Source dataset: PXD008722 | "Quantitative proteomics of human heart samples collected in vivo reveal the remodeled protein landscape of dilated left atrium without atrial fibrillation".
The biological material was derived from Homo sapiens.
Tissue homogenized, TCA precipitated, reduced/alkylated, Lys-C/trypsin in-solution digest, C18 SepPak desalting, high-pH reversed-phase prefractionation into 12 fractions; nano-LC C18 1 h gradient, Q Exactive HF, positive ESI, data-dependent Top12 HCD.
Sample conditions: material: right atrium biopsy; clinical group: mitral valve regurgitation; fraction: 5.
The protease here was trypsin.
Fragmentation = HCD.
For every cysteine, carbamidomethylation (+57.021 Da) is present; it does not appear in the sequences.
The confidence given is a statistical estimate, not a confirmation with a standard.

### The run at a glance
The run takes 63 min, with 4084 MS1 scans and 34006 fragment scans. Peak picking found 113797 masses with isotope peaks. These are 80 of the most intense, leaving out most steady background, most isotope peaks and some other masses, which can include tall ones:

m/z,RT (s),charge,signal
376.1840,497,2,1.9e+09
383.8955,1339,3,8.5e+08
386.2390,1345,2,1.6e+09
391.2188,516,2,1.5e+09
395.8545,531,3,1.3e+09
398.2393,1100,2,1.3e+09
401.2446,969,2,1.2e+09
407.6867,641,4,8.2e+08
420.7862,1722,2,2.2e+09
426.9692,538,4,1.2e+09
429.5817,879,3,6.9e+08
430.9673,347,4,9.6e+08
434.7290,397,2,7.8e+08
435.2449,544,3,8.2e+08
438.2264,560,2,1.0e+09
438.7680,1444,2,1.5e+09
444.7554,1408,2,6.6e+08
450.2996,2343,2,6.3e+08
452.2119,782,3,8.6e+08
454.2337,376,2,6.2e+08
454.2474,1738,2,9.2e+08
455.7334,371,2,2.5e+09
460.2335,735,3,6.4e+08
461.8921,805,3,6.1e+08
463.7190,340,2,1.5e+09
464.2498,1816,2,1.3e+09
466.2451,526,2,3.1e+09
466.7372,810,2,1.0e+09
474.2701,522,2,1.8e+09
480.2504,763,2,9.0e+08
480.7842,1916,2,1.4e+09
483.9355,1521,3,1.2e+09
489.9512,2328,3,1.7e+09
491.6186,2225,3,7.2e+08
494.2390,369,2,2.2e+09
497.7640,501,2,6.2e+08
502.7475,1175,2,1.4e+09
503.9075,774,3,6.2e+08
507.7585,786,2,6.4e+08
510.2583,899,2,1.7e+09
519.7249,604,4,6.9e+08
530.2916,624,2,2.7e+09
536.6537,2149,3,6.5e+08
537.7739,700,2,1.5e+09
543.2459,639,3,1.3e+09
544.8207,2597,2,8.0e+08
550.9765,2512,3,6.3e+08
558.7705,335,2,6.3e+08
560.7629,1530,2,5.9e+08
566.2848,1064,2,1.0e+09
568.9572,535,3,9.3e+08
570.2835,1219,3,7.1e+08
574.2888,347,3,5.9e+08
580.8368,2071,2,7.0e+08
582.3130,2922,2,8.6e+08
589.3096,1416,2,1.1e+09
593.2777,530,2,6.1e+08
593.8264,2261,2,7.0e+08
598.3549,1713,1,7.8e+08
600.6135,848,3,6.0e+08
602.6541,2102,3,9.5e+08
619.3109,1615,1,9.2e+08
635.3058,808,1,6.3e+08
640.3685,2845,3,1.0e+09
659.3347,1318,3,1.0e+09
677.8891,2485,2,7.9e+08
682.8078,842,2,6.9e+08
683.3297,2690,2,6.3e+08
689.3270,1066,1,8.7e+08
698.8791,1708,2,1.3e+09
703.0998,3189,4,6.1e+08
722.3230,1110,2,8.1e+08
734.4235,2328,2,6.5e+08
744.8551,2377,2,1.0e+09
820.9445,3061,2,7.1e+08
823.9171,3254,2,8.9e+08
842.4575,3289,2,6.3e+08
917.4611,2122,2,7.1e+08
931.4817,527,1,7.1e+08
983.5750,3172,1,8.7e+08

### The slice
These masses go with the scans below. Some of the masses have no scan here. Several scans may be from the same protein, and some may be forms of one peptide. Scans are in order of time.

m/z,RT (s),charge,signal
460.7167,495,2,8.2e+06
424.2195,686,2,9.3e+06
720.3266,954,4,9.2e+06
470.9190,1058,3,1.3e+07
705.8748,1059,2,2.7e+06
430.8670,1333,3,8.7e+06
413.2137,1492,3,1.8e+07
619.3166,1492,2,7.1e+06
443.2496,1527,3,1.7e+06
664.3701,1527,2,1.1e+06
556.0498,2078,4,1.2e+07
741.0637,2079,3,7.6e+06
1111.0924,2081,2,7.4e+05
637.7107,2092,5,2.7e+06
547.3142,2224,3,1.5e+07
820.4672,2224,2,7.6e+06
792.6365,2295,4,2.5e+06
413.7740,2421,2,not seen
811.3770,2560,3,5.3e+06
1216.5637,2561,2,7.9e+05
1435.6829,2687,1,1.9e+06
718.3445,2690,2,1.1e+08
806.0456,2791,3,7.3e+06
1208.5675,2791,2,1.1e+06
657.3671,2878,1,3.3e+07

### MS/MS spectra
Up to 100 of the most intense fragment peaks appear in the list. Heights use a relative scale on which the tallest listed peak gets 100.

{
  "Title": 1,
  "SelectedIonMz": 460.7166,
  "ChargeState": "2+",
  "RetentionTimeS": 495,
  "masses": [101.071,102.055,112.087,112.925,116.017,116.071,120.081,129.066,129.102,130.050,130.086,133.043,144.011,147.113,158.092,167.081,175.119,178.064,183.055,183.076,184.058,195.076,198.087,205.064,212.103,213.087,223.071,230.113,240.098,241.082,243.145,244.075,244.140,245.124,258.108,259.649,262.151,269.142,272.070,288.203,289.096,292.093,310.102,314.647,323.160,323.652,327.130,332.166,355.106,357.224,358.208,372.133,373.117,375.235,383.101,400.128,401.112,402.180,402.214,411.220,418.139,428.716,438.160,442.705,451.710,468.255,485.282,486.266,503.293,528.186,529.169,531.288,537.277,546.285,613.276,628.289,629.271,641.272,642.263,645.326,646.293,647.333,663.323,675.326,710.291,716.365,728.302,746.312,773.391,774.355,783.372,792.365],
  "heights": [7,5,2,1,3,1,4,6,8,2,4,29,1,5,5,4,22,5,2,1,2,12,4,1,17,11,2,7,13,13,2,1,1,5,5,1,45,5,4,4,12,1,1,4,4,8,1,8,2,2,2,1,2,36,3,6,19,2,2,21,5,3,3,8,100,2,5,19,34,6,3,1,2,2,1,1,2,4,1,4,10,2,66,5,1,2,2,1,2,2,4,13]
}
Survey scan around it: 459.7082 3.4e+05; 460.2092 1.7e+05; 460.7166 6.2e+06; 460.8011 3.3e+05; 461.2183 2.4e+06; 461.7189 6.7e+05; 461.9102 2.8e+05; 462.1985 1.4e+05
Leading candidate: QECQLSR
Conf.: 0.99
Explained peaks: 175.12 [y1], 262.15 [y2], 375.24 [y3], 503.29 [y4], 663.32 [y5], 332.17 [y5^2], 792.37 [y6], 258.11 [b2], 418.14 [b3], 746.31 [b6], 158.09 [y1-NH3], 244.14 [y2-H2O], 245.12 [y2-NH3], 357.22 [y3-H2O], 358.21 [y3-NH3], 485.28 [y4-H2O], 486.27 [y4-NH3], 243.15 [y4-H2O^2], 646.29 [y5-NH3], 323.16 [y5-H2O^2], 323.65 [y5-NH3^2], 774.36 [y6-H2O], 240.10 [b2-H2O], 241.08 [b2-NH3], 400.13 [b3-H2O], 401.11 [b3-NH3], 528.19 [b4-H2O], 529.17 [b4-NH3], 641.27 [b5-H2O], 728.30 [b6-H2O], 101.07 [a1], 230.11 [a2], 451.71 [p-H2O^2], 289.10 [int(CQ)], 402.18 [int(CQL)], 102.06 [imm E], 112.09 [imm R-NH3], 133.04 [imm C(cam)]

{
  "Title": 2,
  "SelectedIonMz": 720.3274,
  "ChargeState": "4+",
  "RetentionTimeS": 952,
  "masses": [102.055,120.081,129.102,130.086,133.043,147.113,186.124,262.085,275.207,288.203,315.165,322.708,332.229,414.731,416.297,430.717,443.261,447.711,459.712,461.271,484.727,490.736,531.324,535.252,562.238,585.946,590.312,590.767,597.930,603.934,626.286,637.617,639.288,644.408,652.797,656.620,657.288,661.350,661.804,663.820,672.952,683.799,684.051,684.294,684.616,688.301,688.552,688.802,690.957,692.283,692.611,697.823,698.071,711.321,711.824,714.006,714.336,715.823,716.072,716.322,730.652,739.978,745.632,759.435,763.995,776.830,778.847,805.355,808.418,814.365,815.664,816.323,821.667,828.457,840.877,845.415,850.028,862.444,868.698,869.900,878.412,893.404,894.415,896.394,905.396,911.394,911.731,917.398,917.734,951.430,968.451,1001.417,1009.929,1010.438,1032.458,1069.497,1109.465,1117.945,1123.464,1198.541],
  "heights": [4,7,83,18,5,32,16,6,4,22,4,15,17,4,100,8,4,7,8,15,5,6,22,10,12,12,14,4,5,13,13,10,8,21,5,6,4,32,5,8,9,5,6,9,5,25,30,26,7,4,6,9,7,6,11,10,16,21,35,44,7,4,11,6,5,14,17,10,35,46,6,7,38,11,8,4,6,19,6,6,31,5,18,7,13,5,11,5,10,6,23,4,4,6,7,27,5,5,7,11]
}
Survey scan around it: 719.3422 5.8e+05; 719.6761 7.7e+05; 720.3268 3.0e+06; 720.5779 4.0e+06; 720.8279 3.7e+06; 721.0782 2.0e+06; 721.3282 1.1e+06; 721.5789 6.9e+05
Leading candidate: unknown

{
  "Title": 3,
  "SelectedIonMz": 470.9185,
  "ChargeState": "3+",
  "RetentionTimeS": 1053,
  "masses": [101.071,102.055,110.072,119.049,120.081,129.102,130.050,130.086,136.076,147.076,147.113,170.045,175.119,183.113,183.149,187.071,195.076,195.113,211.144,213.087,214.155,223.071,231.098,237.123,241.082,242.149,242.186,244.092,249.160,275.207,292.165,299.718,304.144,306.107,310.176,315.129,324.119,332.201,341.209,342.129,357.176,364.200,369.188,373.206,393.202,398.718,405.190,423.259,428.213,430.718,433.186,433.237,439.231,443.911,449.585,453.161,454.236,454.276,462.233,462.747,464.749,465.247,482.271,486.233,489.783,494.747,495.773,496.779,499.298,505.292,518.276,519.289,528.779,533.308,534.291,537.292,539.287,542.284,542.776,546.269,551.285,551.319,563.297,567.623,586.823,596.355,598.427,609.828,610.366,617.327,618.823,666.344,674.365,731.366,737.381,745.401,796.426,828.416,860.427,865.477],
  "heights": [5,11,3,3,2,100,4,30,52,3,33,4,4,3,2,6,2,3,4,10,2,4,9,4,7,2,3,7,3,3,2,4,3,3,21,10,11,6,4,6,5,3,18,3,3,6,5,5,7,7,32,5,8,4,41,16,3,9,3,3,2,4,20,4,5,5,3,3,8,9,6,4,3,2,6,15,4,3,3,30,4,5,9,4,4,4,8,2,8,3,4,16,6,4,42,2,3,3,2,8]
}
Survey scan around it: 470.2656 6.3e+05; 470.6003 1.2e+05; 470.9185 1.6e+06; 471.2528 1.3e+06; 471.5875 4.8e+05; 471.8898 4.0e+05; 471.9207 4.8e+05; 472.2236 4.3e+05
Leading candidate: RM[Oxidation]ELKADQLYK
Conf.: 0.99
Explained peaks: 147.11 [y1], 310.18 [y2], 423.26 [y3], 551.32 [y4], 666.34 [y5], 737.38 [y6], 865.48 [y7], 433.24 [y7^2], 489.78 [y8^2], 304.14 [b2], 433.19 [b3], 546.27 [b4], 674.37 [b5], 745.40 [b6], 373.21 [b6^2], 860.43 [b7], 430.72 [b7^2], 494.75 [b8^2], 551.29 [b9^2], 129.10 [y1-H2O], 130.09 [y1-NH3], 292.17 [y2-H2O], 147.08 [y2-NH3^2], 533.31 [y4-H2O], 534.29 [y4-NH3], 618.82 [y10-H2O^2], 369.19 [b3-CH4SO], 482.27 [b4-CH4SO], 610.37 [b5-CH4SO], 364.20 [b6-H2O^2], 796.43 [b7-CH4SO], 486.23 [b8-NH3^2], 542.28 [b9-H2O^2], 542.78 [b9-NH3^2], 405.19 [a3], 518.28 [a4], 449.59 [p-CH4SO^3], 465.25 [p-NH3^3], 187.07 [int(AD)], 214.16 [int(QL-CO)], 242.15 [int(QL)], 242.19 [int(LK)], 244.09 [int(DQ)], 315.13 [int(ADQ)], 357.18 [int(DQL)], 428.21 [int(ADQL)], 101.07 [imm Q], 102.06 [imm E], 136.08 [imm Y]

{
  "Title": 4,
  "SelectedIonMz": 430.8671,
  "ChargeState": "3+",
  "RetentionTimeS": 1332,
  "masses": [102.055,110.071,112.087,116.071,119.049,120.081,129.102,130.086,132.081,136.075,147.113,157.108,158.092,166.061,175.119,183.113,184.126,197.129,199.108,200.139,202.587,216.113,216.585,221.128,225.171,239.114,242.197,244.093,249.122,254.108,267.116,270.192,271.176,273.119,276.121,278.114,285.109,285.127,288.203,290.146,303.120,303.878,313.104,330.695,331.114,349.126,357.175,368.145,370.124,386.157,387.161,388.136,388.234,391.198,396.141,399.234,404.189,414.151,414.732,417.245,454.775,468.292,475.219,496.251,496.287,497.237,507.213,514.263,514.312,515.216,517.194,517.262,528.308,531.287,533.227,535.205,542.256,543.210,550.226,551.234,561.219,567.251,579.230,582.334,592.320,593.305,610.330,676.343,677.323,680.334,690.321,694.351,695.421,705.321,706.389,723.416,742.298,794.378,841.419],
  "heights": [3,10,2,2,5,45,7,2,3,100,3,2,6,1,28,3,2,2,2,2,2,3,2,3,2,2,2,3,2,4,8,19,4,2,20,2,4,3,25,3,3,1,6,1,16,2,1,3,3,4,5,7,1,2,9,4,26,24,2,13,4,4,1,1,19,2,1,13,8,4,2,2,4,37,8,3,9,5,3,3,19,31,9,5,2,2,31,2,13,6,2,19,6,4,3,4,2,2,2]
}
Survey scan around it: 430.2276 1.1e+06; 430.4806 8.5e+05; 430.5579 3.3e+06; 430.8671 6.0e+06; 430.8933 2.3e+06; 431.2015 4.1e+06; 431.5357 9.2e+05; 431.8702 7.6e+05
Leading candidate: no reliable match
Seems to contain ions of: RLPENLYNDR (3+, m/z 430.56): 175.12 [y1], 270.19 [b2], 290.15 [y2], 404.19 [y3], 496.29 [b4], 567.25 [y4], 610.33 [b5], 680.33 [y5], 723.42 [b6], 794.38 [y6]

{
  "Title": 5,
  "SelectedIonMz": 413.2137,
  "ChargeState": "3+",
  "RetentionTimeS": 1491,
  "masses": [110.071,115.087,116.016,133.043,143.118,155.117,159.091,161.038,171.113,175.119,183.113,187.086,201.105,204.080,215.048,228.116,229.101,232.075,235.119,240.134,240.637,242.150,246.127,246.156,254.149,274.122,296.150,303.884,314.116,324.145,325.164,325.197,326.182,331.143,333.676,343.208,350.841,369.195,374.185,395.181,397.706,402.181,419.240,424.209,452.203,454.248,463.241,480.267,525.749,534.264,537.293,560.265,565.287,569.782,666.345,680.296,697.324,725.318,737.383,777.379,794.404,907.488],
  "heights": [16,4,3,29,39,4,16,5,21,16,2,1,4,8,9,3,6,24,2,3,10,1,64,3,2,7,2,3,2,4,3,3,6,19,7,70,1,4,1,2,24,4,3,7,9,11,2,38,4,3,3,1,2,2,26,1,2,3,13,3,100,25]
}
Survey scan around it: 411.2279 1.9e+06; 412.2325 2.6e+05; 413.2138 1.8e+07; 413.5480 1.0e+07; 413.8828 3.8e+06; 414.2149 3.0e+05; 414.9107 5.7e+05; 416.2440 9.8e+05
Leading candidate: VACIGAWHPAR
Conf.: 0.99
Explained peaks: 175.12 [y1], 246.16 [y2], 343.21 [y3], 480.27 [y4], 240.64 [y4^2], 666.35 [y5], 333.68 [y5^2], 737.38 [y6], 369.20 [y6^2], 794.40 [y7], 397.71 [y7^2], 907.49 [y8], 454.25 [y8^2], 534.26 [y9^2], 569.78 [y10^2], 171.11 [b2], 331.14 [b3], 325.20 [y3-H2O], 326.18 [y3-NH3], 463.24 [y4-NH3], 325.16 [y5-NH3^2], 777.38 [y7-NH3], 525.75 [y9-NH3^2], 143.12 [a2], 204.08 [int(AC-CO)], 232.08 [int(AC)], 235.12 [int(HP)], 242.15 [int(IGA)], 246.13 [int(CI-CO)], 274.12 [int(CI)], 296.15 [int(WH-CO)], 324.15 [int(WH)], 395.18 [int(AWH)], 402.18 [int(ACIG)], 452.20 [int(GAWH)], 110.07 [imm H], 133.04 [imm C(cam)], 159.09 [imm W]

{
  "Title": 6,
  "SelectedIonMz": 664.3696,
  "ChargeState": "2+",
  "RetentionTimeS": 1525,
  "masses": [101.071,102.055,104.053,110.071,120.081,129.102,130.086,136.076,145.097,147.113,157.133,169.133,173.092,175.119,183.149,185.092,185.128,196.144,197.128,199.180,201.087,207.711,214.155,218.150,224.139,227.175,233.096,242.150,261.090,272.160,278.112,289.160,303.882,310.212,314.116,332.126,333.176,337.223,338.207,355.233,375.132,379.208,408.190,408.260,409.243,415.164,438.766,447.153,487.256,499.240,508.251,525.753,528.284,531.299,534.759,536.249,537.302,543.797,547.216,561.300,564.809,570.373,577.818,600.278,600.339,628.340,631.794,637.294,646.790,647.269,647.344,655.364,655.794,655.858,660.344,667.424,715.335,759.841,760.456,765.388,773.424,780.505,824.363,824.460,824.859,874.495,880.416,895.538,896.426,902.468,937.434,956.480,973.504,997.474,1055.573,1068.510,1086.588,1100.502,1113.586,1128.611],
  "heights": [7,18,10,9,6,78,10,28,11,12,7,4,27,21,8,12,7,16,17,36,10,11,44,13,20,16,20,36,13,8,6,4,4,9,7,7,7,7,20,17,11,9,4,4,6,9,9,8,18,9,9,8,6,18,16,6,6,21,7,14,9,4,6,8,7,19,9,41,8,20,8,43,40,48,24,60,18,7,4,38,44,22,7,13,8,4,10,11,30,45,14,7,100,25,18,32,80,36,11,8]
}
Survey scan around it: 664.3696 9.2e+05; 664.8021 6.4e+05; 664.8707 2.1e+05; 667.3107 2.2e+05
Leading candidate: QLIAELENKNR
Conf.: 0.99
Explained peaks: 175.12 [y1], 289.16 [y2], 531.30 [y4], 660.34 [y5], 773.42 [y6], 902.47 [y7], 973.50 [y8], 487.26 [y8^2], 1086.59 [y9], 543.80 [y9^2], 600.34 [y10^2], 242.15 [b2], 355.23 [b3], 956.48 [y8-NH3], 224.14 [b2-H2O], 337.22 [b3-H2O], 338.21 [b3-NH3], 408.26 [b4-H2O], 409.24 [b4-NH3], 537.30 [b5-H2O], 101.07 [a1], 214.16 [a2], 655.36 [p-H2O^2], 655.86 [p-NH3^2], 102.06 [imm E]
Another precursor seems to contribute: IIYGGSVTGATCK (2+, m/z 663.84): 147.11 [y1], 227.18 [b2], 408.19 [y3], 536.25 [y5], 637.29 [y6], 880.42 [y9], 937.43 [y10], 1100.50 [y11]

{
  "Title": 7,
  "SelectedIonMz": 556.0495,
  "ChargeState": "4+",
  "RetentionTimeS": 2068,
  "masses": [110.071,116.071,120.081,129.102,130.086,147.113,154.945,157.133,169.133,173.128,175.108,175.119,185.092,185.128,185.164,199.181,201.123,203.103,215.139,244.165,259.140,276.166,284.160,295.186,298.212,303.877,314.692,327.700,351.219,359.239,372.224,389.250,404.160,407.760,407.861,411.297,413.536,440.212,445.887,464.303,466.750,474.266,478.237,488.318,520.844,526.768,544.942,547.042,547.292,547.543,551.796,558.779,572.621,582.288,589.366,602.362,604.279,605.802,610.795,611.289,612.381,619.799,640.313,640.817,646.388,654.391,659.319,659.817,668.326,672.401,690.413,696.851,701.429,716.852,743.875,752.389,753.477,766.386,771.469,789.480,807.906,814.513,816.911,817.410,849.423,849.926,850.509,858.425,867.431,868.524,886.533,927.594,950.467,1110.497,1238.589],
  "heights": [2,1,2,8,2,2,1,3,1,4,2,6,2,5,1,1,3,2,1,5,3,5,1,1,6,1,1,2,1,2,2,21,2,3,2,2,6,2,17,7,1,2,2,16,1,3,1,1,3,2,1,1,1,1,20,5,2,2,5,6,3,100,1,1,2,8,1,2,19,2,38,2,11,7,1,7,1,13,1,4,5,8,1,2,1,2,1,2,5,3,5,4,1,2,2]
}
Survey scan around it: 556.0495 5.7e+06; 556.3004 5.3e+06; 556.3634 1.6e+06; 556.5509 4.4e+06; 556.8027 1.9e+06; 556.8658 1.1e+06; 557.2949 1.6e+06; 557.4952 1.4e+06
Leading candidate: KCDLHRLEEGPPVTTVLTR
Conf.: 0.99
Explained peaks: 175.12 [y1], 276.17 [y2], 389.25 [y3], 488.32 [y4], 589.37 [y5], 295.19 [y5^2], 690.41 [y6], 789.48 [y7], 886.53 [y8], 404.16 [b3], 526.77 [b8^2], 1238.59 [b10], 619.80 [b10^2], 413.54 [b10^3], 668.33 [b11^2], 445.89 [b11^3], 716.85 [b12^2], 478.24 [b12^3], 766.39 [b13^2], 816.91 [b14^2], 544.94 [b14^3], 867.43 [b15^2], 259.14 [y2-NH3], 372.22 [y3-NH3], 672.40 [y6-H2O], 771.47 [y7-H2O], 868.52 [y8-H2O], 582.29 [b9-H2O^2], 610.80 [b10-H2O^2], 611.29 [b10-NH3^2], 659.32 [b11-H2O^2], 659.82 [b11-NH3^2], 807.91 [b14-H2O^2], 858.43 [b15-H2O^2], 551.80 [p-NH3^4], 173.13 [int(VT-CO)], 175.11 [int(TT-CO)], 185.09 [int(TT-H2O)], 201.12 [int(VT)], 203.10 [int(TT)], 215.14 [int(LT)], 110.07 [imm H], 817.41 [b14^2 iso1]

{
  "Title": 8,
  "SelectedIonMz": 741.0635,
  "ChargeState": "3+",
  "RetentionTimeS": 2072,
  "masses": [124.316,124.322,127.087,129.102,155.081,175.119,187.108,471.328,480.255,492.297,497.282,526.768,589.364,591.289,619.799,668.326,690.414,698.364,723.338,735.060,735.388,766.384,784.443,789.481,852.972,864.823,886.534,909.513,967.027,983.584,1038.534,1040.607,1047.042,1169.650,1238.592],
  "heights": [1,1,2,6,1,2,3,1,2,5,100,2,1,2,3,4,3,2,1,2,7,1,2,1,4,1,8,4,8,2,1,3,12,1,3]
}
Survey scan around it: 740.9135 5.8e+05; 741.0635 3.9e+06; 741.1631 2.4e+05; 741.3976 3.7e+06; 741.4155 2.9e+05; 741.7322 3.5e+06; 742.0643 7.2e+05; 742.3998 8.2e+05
Same neutral mass as scan 7, in a different charge state and at about the same time. The peaks in common include scan 7's b10^2, b11^2, b13^2, y1, y5, y6, y7 and y8.
Leading candidate: KCDLHRLEEGPPVTTVLTR
Conf.: 0.99
Explained peaks: 175.12 [y1], 589.36 [y5], 690.41 [y6], 789.48 [y7], 886.53 [y8], 983.58 [y9], 492.30 [y9^2], 1040.61 [y10], 1169.65 [y11], 784.44 [y14^2], 852.97 [y15^2], 909.51 [y16^2], 967.03 [y17^2], 1047.04 [y18^2], 698.36 [y18^3], 526.77 [b8^2], 591.29 [b9^2], 1238.59 [b10], 619.80 [b10^2], 668.33 [b11^2], 766.38 [b13^2], 1038.53 [y18-NH3^2], 735.06 [p-H2O^3], 735.39 [p-NH3^3], 127.09 [int(GP-CO)], 155.08 [int(GP)]

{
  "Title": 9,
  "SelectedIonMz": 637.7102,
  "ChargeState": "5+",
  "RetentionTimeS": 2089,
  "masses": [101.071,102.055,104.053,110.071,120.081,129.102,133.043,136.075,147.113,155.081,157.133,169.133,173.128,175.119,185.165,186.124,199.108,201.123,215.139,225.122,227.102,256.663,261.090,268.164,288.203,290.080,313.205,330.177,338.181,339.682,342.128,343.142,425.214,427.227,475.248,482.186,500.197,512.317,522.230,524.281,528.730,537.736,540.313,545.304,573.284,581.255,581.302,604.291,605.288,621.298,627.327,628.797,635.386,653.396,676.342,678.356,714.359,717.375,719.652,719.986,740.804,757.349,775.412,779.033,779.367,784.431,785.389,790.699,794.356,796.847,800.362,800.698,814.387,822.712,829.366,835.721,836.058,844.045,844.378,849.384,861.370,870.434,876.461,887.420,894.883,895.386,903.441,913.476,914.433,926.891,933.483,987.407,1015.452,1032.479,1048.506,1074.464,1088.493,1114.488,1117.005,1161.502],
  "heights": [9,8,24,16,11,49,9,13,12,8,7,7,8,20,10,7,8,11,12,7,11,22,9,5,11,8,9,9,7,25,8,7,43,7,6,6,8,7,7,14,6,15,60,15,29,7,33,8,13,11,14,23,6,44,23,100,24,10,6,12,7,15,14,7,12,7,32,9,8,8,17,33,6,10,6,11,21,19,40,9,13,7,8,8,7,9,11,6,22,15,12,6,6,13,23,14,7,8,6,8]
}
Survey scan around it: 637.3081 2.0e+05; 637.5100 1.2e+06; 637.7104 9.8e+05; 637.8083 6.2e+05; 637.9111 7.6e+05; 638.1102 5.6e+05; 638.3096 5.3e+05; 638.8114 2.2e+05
Leading candidate: SGKGPILMELQTYRYHGHSM[Oxidation]SDPGVSYR isolated at M+2
Conf.: 0.98
Explained peaks: 175.12 [y1], 338.18 [y2], 425.21 [y3], 524.28 [y4], 581.30 [y5], 678.36 [y6], 339.68 [y6^2], 1114.49 [y10], 719.65 [y18^3], 757.35 [y19^3], 800.36 [y20^3], 844.05 [y21^3], 330.18 [b4], 427.23 [b5], 540.31 [b6], 653.40 [b7], 784.43 [b8], 913.48 [b9], 835.72 [b22^3], 635.39 [b7-H2O], 512.32 [a6], 268.16 [int(GPI)], 101.07 [imm Q], 102.06 [imm E], 104.05 [imm M], 110.07 [imm H], 136.08 [imm Y], 719.99 [y18^3 iso1], 800.70 [y20^3 iso1], 836.06 [b22^3 iso1], 844.38 [y21^3 iso1]

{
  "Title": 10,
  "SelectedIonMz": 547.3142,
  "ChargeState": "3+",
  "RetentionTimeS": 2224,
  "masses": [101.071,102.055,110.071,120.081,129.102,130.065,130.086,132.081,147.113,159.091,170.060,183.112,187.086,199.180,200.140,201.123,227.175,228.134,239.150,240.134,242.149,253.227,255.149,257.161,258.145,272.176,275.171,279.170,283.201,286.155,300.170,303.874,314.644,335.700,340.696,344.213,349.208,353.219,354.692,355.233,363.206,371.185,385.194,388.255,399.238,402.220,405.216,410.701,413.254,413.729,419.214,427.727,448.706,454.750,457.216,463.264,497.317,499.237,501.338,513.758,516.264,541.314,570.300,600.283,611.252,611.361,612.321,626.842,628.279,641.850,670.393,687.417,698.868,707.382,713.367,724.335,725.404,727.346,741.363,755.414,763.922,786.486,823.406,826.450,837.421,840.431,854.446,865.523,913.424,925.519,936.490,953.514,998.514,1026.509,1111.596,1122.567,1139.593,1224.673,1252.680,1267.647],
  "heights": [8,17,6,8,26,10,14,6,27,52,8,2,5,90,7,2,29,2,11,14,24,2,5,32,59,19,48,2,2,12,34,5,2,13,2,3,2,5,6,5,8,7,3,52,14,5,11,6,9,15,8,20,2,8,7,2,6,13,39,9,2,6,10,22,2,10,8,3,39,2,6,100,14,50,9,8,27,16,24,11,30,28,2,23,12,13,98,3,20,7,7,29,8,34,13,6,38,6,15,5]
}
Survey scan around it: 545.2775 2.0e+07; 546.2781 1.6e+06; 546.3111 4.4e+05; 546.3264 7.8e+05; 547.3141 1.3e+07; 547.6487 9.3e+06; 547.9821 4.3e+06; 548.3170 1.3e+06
Leading candidate: LLNRNNEVWLIQK
Conf.: 0.99
Explained peaks: 147.11 [y1], 275.17 [y2], 388.26 [y3], 501.34 [y4], 687.42 [y5], 344.21 [y5^2], 786.49 [y6], 707.38 [y11^2], 763.92 [y12^2], 227.18 [b2], 497.32 [b4], 611.36 [b5], 725.40 [b6], 363.21 [b6^2], 854.45 [b7], 427.73 [b7^2], 953.51 [b8], 1139.59 [b9], 570.30 [b9^2], 1252.68 [b10], 626.84 [b10^2], 129.10 [y1-H2O], 130.09 [y1-NH3], 257.16 [y2-H2O], 258.15 [y2-NH3], 670.39 [y5-NH3], 335.70 [y5-NH3^2], 641.85 [y10-NH3^2], 698.87 [y11-NH3^2], 755.41 [y12-NH3^2], 354.69 [b6-NH3^2], 837.42 [b7-NH3], 419.21 [b7-NH3^2], 936.49 [b8-NH3], 1122.57 [b9-NH3], 199.18 [a2], 826.45 [a7], 925.52 [a8], 1111.60 [a9], 541.31 [p-H2O^3], 200.14 [int(LN-CO)], 228.13 [int(LN)], 242.15 [int(IQ)], 272.18 [int(WL-CO)], 286.16 [int(VW)], 300.17 [int(WL)], 355.23 [int(LIQ)], 385.19 [int(NRN)], 399.24 [int(VWL)], 413.25 [int(WLI)], 499.24 [int(NRNN)], 101.07 [imm Q], 102.06 [imm E], 159.09 [imm W]

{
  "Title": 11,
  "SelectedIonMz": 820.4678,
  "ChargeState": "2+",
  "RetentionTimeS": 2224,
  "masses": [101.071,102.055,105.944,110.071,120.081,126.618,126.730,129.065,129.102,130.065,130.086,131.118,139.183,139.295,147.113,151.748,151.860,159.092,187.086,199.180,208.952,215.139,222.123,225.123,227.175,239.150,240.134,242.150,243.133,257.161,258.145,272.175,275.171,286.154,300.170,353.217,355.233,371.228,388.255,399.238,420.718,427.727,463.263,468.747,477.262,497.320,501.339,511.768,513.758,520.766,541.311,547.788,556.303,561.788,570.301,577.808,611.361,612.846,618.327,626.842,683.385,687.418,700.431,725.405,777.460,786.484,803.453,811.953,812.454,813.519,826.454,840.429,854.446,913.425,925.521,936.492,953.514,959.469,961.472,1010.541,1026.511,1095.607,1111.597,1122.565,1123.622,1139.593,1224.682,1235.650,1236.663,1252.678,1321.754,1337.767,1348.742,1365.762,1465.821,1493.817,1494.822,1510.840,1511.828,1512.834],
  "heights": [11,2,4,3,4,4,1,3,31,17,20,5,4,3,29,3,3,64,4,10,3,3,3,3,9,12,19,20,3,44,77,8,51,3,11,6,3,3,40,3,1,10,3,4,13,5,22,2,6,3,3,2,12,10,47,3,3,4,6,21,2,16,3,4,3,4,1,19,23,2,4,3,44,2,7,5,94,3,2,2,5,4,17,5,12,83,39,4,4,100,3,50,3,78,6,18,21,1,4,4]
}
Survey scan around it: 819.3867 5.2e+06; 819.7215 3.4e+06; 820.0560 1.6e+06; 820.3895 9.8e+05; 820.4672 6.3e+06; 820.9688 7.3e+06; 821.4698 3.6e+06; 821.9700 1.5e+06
Same neutral mass as scan 10, in a different charge state and at about the same time. Shared peaks include scan 10's b10, b10^2, y1, y2, y3, y4, y5 and y6.
Leading candidate: LLNRNNEVWLIQK
Conf.: 0.99
Explained peaks: 147.11 [y1], 275.17 [y2], 388.26 [y3], 501.34 [y4], 687.42 [y5], 786.48 [y6], 227.18 [b2], 497.32 [b4], 611.36 [b5], 725.41 [b6], 854.45 [b7], 427.73 [b7^2], 953.51 [b8], 477.26 [b8^2], 1139.59 [b9], 570.30 [b9^2], 1252.68 [b10], 626.84 [b10^2], 1365.76 [b11], 683.39 [b11^2], 1493.82 [b12], 129.10 [y1-H2O], 130.09 [y1-NH3], 257.16 [y2-H2O], 258.15 [y2-NH3], 371.23 [y3-NH3], 936.49 [b8-NH3], 468.75 [b8-NH3^2], 1122.57 [b9-NH3], 561.79 [b9-NH3^2], 1235.65 [b10-NH3], 618.33 [b10-NH3^2], 1348.74 [b11-NH3], 199.18 [a2], 826.45 [a7], 925.52 [a8], 1111.60 [a9], 1224.68 [a10], 1337.77 [a11], 1465.82 [a12], 811.95 [p-NH3^2], 242.15 [int(IQ)], 272.18 [int(WL-CO)], 286.15 [int(VW)], 300.17 [int(WL)], 355.23 [int(LIQ)], 399.24 [int(VWL)], 541.31 [int(WLIQ)], 101.07 [imm Q], 102.06 [imm E], 159.09 [imm W], 812.45 [p-NH3^2 iso1], 1236.66 [b10-NH3 iso1], 1494.82 [b12 iso1]

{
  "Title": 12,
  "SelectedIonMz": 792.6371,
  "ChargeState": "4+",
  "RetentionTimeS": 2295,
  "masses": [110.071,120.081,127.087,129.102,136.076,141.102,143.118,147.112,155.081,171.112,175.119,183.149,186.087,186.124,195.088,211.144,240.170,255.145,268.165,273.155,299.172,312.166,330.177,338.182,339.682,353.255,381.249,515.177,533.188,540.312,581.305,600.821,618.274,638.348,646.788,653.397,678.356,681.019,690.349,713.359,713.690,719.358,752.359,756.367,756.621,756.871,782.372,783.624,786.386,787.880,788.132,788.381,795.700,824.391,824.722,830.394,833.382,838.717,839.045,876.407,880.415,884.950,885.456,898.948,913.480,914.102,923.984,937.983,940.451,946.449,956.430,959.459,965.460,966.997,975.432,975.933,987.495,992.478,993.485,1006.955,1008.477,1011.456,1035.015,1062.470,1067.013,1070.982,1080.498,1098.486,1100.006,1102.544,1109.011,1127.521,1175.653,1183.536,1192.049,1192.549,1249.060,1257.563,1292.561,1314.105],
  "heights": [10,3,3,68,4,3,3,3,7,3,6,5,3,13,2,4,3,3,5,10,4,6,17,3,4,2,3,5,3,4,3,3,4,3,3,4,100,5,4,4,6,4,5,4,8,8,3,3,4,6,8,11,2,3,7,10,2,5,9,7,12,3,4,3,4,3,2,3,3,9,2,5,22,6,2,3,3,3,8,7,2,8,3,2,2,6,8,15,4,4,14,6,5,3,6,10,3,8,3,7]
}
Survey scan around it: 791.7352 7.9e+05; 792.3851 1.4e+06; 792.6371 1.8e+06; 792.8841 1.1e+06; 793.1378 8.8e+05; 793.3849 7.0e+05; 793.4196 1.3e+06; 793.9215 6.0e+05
Leading candidate: SGKGPILMELQTYRYHGHSMSDPGVSYR isolated at M+1
Conf.: 0.99
Explained peaks: 175.12 [y1], 338.18 [y2], 581.31 [y5], 678.36 [y6], 339.68 [y6^2], 880.42 [y8], 1011.46 [y9], 1098.49 [y10], 618.27 [y11^2], 1292.56 [y12], 646.79 [y12^2], 956.43 [y16^2], 1006.96 [y17^2], 1070.98 [y18^2], 1127.52 [y19^2], 1192.05 [y20^2], 1257.56 [y21^2], 838.72 [y21^3], 1314.11 [y22^2], 876.41 [y22^3], 914.10 [y23^3], 946.45 [y24^3], 965.46 [y25^3], 756.37 [y26^4], 273.16 [b3], 330.18 [b4], 540.31 [b6], 653.40 [b7], 913.48 [b9], 937.98 [b16^2], 1035.02 [b18^2], 690.35 [b18^3], 719.36 [b19^3], 830.39 [b22^3], 1062.47 [y18-NH3^2], 1183.54 [y20-NH3^2], 1249.06 [y21-NH3^2], 255.15 [b3-H2O], 312.17 [b4-H2O], 787.88 [p-H2O^4], 788.13 [p-NH3^4], 127.09 [int(GP-CO)], 155.08 [int(GP)], 183.15 [int(PI-CO)], 186.12 [int(GK)], 195.09 [int(HG)], 211.14 [int(PI)], 268.17 [int(GPI)], 381.25 [int(GPIL)], 110.07 [imm H], 136.08 [imm Y], 756.62 [y26^4 iso1], 756.87 [y26^4 iso2], 788.38 [p-NH3^4 iso1], 839.05 [y21^3 iso1], 1192.55 [y20^2 iso1]

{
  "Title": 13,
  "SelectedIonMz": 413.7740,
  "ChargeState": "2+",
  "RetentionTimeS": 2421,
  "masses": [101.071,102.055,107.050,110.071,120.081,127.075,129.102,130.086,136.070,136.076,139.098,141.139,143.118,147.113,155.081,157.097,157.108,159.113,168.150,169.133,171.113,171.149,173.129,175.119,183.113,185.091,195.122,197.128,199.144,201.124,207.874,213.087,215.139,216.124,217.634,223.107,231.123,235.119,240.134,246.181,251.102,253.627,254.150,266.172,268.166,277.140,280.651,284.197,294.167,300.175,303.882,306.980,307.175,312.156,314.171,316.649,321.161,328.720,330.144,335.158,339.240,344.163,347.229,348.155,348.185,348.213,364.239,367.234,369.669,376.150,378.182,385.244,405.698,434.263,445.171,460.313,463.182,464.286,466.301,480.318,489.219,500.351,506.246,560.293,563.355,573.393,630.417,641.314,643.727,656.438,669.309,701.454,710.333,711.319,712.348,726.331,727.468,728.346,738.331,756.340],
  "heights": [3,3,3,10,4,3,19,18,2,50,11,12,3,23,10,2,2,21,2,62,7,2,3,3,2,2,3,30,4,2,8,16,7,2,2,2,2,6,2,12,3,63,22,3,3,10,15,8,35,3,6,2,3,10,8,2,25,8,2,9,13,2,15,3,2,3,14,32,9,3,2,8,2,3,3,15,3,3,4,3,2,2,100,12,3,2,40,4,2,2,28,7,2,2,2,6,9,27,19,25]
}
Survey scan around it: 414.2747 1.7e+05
Leading candidate: no peptide assigned

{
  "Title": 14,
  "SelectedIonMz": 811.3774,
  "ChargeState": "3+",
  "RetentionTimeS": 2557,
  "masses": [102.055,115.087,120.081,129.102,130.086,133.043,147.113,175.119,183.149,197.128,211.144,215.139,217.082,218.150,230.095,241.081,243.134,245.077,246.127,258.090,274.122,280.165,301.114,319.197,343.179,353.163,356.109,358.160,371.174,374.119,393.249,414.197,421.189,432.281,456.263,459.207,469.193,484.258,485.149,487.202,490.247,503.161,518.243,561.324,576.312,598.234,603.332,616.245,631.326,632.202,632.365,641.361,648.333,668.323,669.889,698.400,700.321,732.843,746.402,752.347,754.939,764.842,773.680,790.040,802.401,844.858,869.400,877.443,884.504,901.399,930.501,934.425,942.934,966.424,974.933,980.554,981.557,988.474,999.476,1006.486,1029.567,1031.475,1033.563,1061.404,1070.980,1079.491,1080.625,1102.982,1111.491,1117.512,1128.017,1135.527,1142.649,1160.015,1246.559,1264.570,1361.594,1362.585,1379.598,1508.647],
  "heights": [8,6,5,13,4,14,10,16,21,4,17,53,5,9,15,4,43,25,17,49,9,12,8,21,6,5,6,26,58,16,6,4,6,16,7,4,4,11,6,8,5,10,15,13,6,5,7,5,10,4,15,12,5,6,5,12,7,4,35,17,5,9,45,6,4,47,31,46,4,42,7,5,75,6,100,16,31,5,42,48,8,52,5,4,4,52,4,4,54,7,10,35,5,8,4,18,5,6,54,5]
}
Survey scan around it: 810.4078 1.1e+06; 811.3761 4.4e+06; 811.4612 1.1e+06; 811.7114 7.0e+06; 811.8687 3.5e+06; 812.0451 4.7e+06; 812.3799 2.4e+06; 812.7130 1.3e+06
Leading candidate: LPCIFICENNRYGM[Oxidation]GTSVER
Conf.: 0.99
Explained peaks: 175.12 [y1], 648.33 [y6], 700.32 [y12^2], 764.84 [y13^2], 844.86 [y14^2], 901.40 [y15^2], 974.93 [y16^2], 1031.48 [y17^2], 1111.49 [y18^2], 1160.02 [y19^2], 773.68 [y19^3], 211.14 [b2], 371.17 [b3], 484.26 [b4], 631.33 [b5], 668.32 [y12-CH4SO^2], 732.84 [y13-CH4SO^2], 869.40 [y15-CH4SO^2], 942.93 [y16-CH4SO^2], 966.42 [y16-NH3^2], 999.48 [y17-CH4SO^2], 1079.49 [y18-CH4SO^2], 1102.98 [y18-NH3^2], 1128.02 [y19-CH4SO^2], 353.16 [b3-H2O], 183.15 [a2], 343.18 [a3], 456.26 [a4], 603.33 [a5], 790.04 [p-CH4SO^3], 421.19 [int(CIF)], 518.24 [int(PCIF)], 102.06 [imm E], 120.08 [imm F], 133.04 [imm C(cam)]
Another precursor seems to contribute: LEDEEEMNAELTAK (2+, m/z 811.37): 147.11 [y1], 218.15 [y2], 243.13 [b2], 319.20 [y3], 358.16 [b3], 432.28 [y4], 487.20 [b4], 561.32 [y5], 616.25 [b5], 632.37 [y6], 746.40 [y7], 877.44 [y8], 1006.49 [y9], 1061.40 [b9], 1135.53 [y10], 1264.57 [y11], 1379.60 [y12], 1508.65 [y13]

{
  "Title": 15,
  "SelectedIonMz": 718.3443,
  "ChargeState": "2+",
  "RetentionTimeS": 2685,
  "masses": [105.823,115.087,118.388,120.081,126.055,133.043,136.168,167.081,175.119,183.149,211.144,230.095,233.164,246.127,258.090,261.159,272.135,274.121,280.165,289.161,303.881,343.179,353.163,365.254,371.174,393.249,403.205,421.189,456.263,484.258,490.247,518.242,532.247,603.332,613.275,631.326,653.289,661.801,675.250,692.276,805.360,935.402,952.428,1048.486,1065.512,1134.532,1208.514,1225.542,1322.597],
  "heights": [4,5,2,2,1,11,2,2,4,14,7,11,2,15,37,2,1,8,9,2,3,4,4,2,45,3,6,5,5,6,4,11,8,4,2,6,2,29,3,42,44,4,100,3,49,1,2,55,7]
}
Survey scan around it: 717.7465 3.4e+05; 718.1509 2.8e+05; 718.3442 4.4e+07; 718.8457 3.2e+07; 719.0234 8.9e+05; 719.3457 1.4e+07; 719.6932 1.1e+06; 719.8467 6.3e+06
Relative to scan 14, this peptide measures about 996.44 Da lighter. Shared peaks include that scan's b2, b3, b4, b5 and y1. Shifted by that mass, divided by the ion's charge: that scan's y18^2 to 613.28 (y9^2 here), y19^2 to 661.80 (y10^2 here).
Leading candidate: LPCIFICENNR
Conf.: 0.99
Explained peaks: 175.12 [y1], 289.16 [y2], 403.21 [y3], 532.25 [y4], 692.28 [y5], 805.36 [y6], 952.43 [y7], 1065.51 [y8], 1225.54 [y9], 613.28 [y9^2], 1322.60 [y10], 661.80 [y10^2], 211.14 [b2], 371.17 [b3], 484.26 [b4], 631.33 [b5], 272.14 [y2-NH3], 675.25 [y5-NH3], 935.40 [y7-NH3], 1048.49 [y8-NH3], 1208.51 [y9-NH3], 653.29 [y10-NH3^2], 353.16 [b3-H2O], 183.15 [a2], 343.18 [a3], 456.26 [a4], 603.33 [a5], 230.10 [int(PC-CO)], 233.16 [int(IF-CO)], 246.13 [int(CI-CO)], 258.09 [int(PC)], 261.16 [int(IF)], 274.12 [int(CI)], 421.19 [int(CIF)], 518.24 [int(PCIF)], 120.08 [imm F], 133.04 [imm C(cam)]

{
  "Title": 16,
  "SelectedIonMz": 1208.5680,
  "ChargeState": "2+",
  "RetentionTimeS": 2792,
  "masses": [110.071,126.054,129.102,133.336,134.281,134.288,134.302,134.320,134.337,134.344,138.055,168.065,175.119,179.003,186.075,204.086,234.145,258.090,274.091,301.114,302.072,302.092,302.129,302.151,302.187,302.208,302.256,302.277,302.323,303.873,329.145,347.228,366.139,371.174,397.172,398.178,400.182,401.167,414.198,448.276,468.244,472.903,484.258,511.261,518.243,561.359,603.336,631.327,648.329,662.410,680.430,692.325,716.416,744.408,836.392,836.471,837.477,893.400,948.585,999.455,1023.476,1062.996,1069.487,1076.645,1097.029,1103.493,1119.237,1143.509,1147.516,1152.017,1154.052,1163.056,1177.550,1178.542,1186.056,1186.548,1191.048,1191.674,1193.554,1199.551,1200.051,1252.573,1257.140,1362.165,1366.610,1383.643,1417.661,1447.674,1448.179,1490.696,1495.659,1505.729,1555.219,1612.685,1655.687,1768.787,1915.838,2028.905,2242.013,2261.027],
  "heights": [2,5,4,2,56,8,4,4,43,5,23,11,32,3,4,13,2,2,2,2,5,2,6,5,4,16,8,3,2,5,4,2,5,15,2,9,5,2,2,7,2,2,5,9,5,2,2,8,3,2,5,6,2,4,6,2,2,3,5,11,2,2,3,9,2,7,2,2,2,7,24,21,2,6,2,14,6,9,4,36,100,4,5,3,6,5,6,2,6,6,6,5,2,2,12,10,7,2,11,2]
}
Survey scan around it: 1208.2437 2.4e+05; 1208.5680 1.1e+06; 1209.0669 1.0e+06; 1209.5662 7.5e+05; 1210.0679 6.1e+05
Against scan 14, the neutral mass is about 15.99 Da lighter. Shared peaks include that scan's b3, b4, b5, y1 and y6. Moved by the same mass, divided by the ion's charge: scan 14's y12^2 to 692.33, y15^2 to 893.40, y17^2 to 1023.48, y18^2 to 1103.49, y19^2 to 1152.02.
Leading candidate: LPCIFICENNRYGMGTSVER
Conf.: 0.99
Explained peaks: 175.12 [y1], 648.33 [y6], 836.39 [y8], 999.46 [y9], 1383.64 [y12], 692.33 [y12^2], 893.40 [y15^2], 1023.48 [y17^2], 1103.49 [y18^2], 1152.02 [y19^2], 371.17 [b3], 484.26 [b4], 631.33 [b5], 744.41 [b6], 1147.52 [b9], 1417.66 [b11], 1768.79 [b14], 2242.01 [b19], 1252.57 [y11-NH3], 1366.61 [y12-NH3], 1495.66 [y13-NH3], 1655.69 [y14-NH3], 1915.84 [y16-NH3], 2028.91 [y17-NH3], 1143.51 [y19-NH3^2], 716.42 [a6], 1199.55 [p-H2O^2], 1200.05 [p-NH3^2], 258.09 [int(PC)], 518.24 [int(PCIF)]

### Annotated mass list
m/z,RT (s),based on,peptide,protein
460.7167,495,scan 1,QECQLSR,KANK2
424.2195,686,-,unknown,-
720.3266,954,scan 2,unknown,-
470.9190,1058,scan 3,RM[Oxidation]ELKADQLYK,PDHA1 (or a close relative)
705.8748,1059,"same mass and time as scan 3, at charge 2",RM[Oxidation]ELKADQLYK,PDHA1 (or a close relative)
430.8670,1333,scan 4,unknown,-
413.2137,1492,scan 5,VACIGAWHPAR,RPL3 (or a close relative)
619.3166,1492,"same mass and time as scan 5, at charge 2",VACIGAWHPAR,RPL3 (or a close relative)
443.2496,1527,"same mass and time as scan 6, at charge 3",QLIAELENKNR,DTNA (or a close relative)
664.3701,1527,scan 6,QLIAELENKNR,DTNA (or a close relative)
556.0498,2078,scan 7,KCDLHRLEEGPPVTTVLTR,PDHA1
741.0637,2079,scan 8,KCDLHRLEEGPPVTTVLTR,PDHA1
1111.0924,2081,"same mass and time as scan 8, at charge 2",KCDLHRLEEGPPVTTVLTR,PDHA1
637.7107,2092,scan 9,SGKGPILMELQTYRYHGHSM[Oxidation]SDPGVSYR isolated at M+2,PDHA1 (or a close relative)
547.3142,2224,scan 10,LLNRNNEVWLIQK,HEBP2
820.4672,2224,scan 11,LLNRNNEVWLIQK,HEBP2
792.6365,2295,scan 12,SGKGPILMELQTYRYHGHSMSDPGVSYR isolated at M+1,PDHA1 (or a close relative)
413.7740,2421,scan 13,unknown,-
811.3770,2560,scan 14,LPCIFICENNRYGM[Oxidation]GTSVER,PDHA1
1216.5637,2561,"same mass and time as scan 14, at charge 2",LPCIFICENNRYGM[Oxidation]GTSVER,PDHA1
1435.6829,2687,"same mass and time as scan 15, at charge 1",LPCIFICENNR,PDHA1
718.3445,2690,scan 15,LPCIFICENNR,PDHA1
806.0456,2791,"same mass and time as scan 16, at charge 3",LPCIFICENNRYGMGTSVER,PDHA1
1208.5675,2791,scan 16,LPCIFICENNRYGMGTSVER,PDHA1
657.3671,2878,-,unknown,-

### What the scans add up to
- Scans 3, 7, 8, 9, 12, 14, 15 and 16: 5 peptides of Pyruvate dehydrogenase E1 component subunit alpha, somatic form, mitochondrial (PDHA1, P08559). These scans cover residues 40-58, 73-83, 216-235 and 275-302 of its 390 residues. 2 of the peptides could also come from a close relative.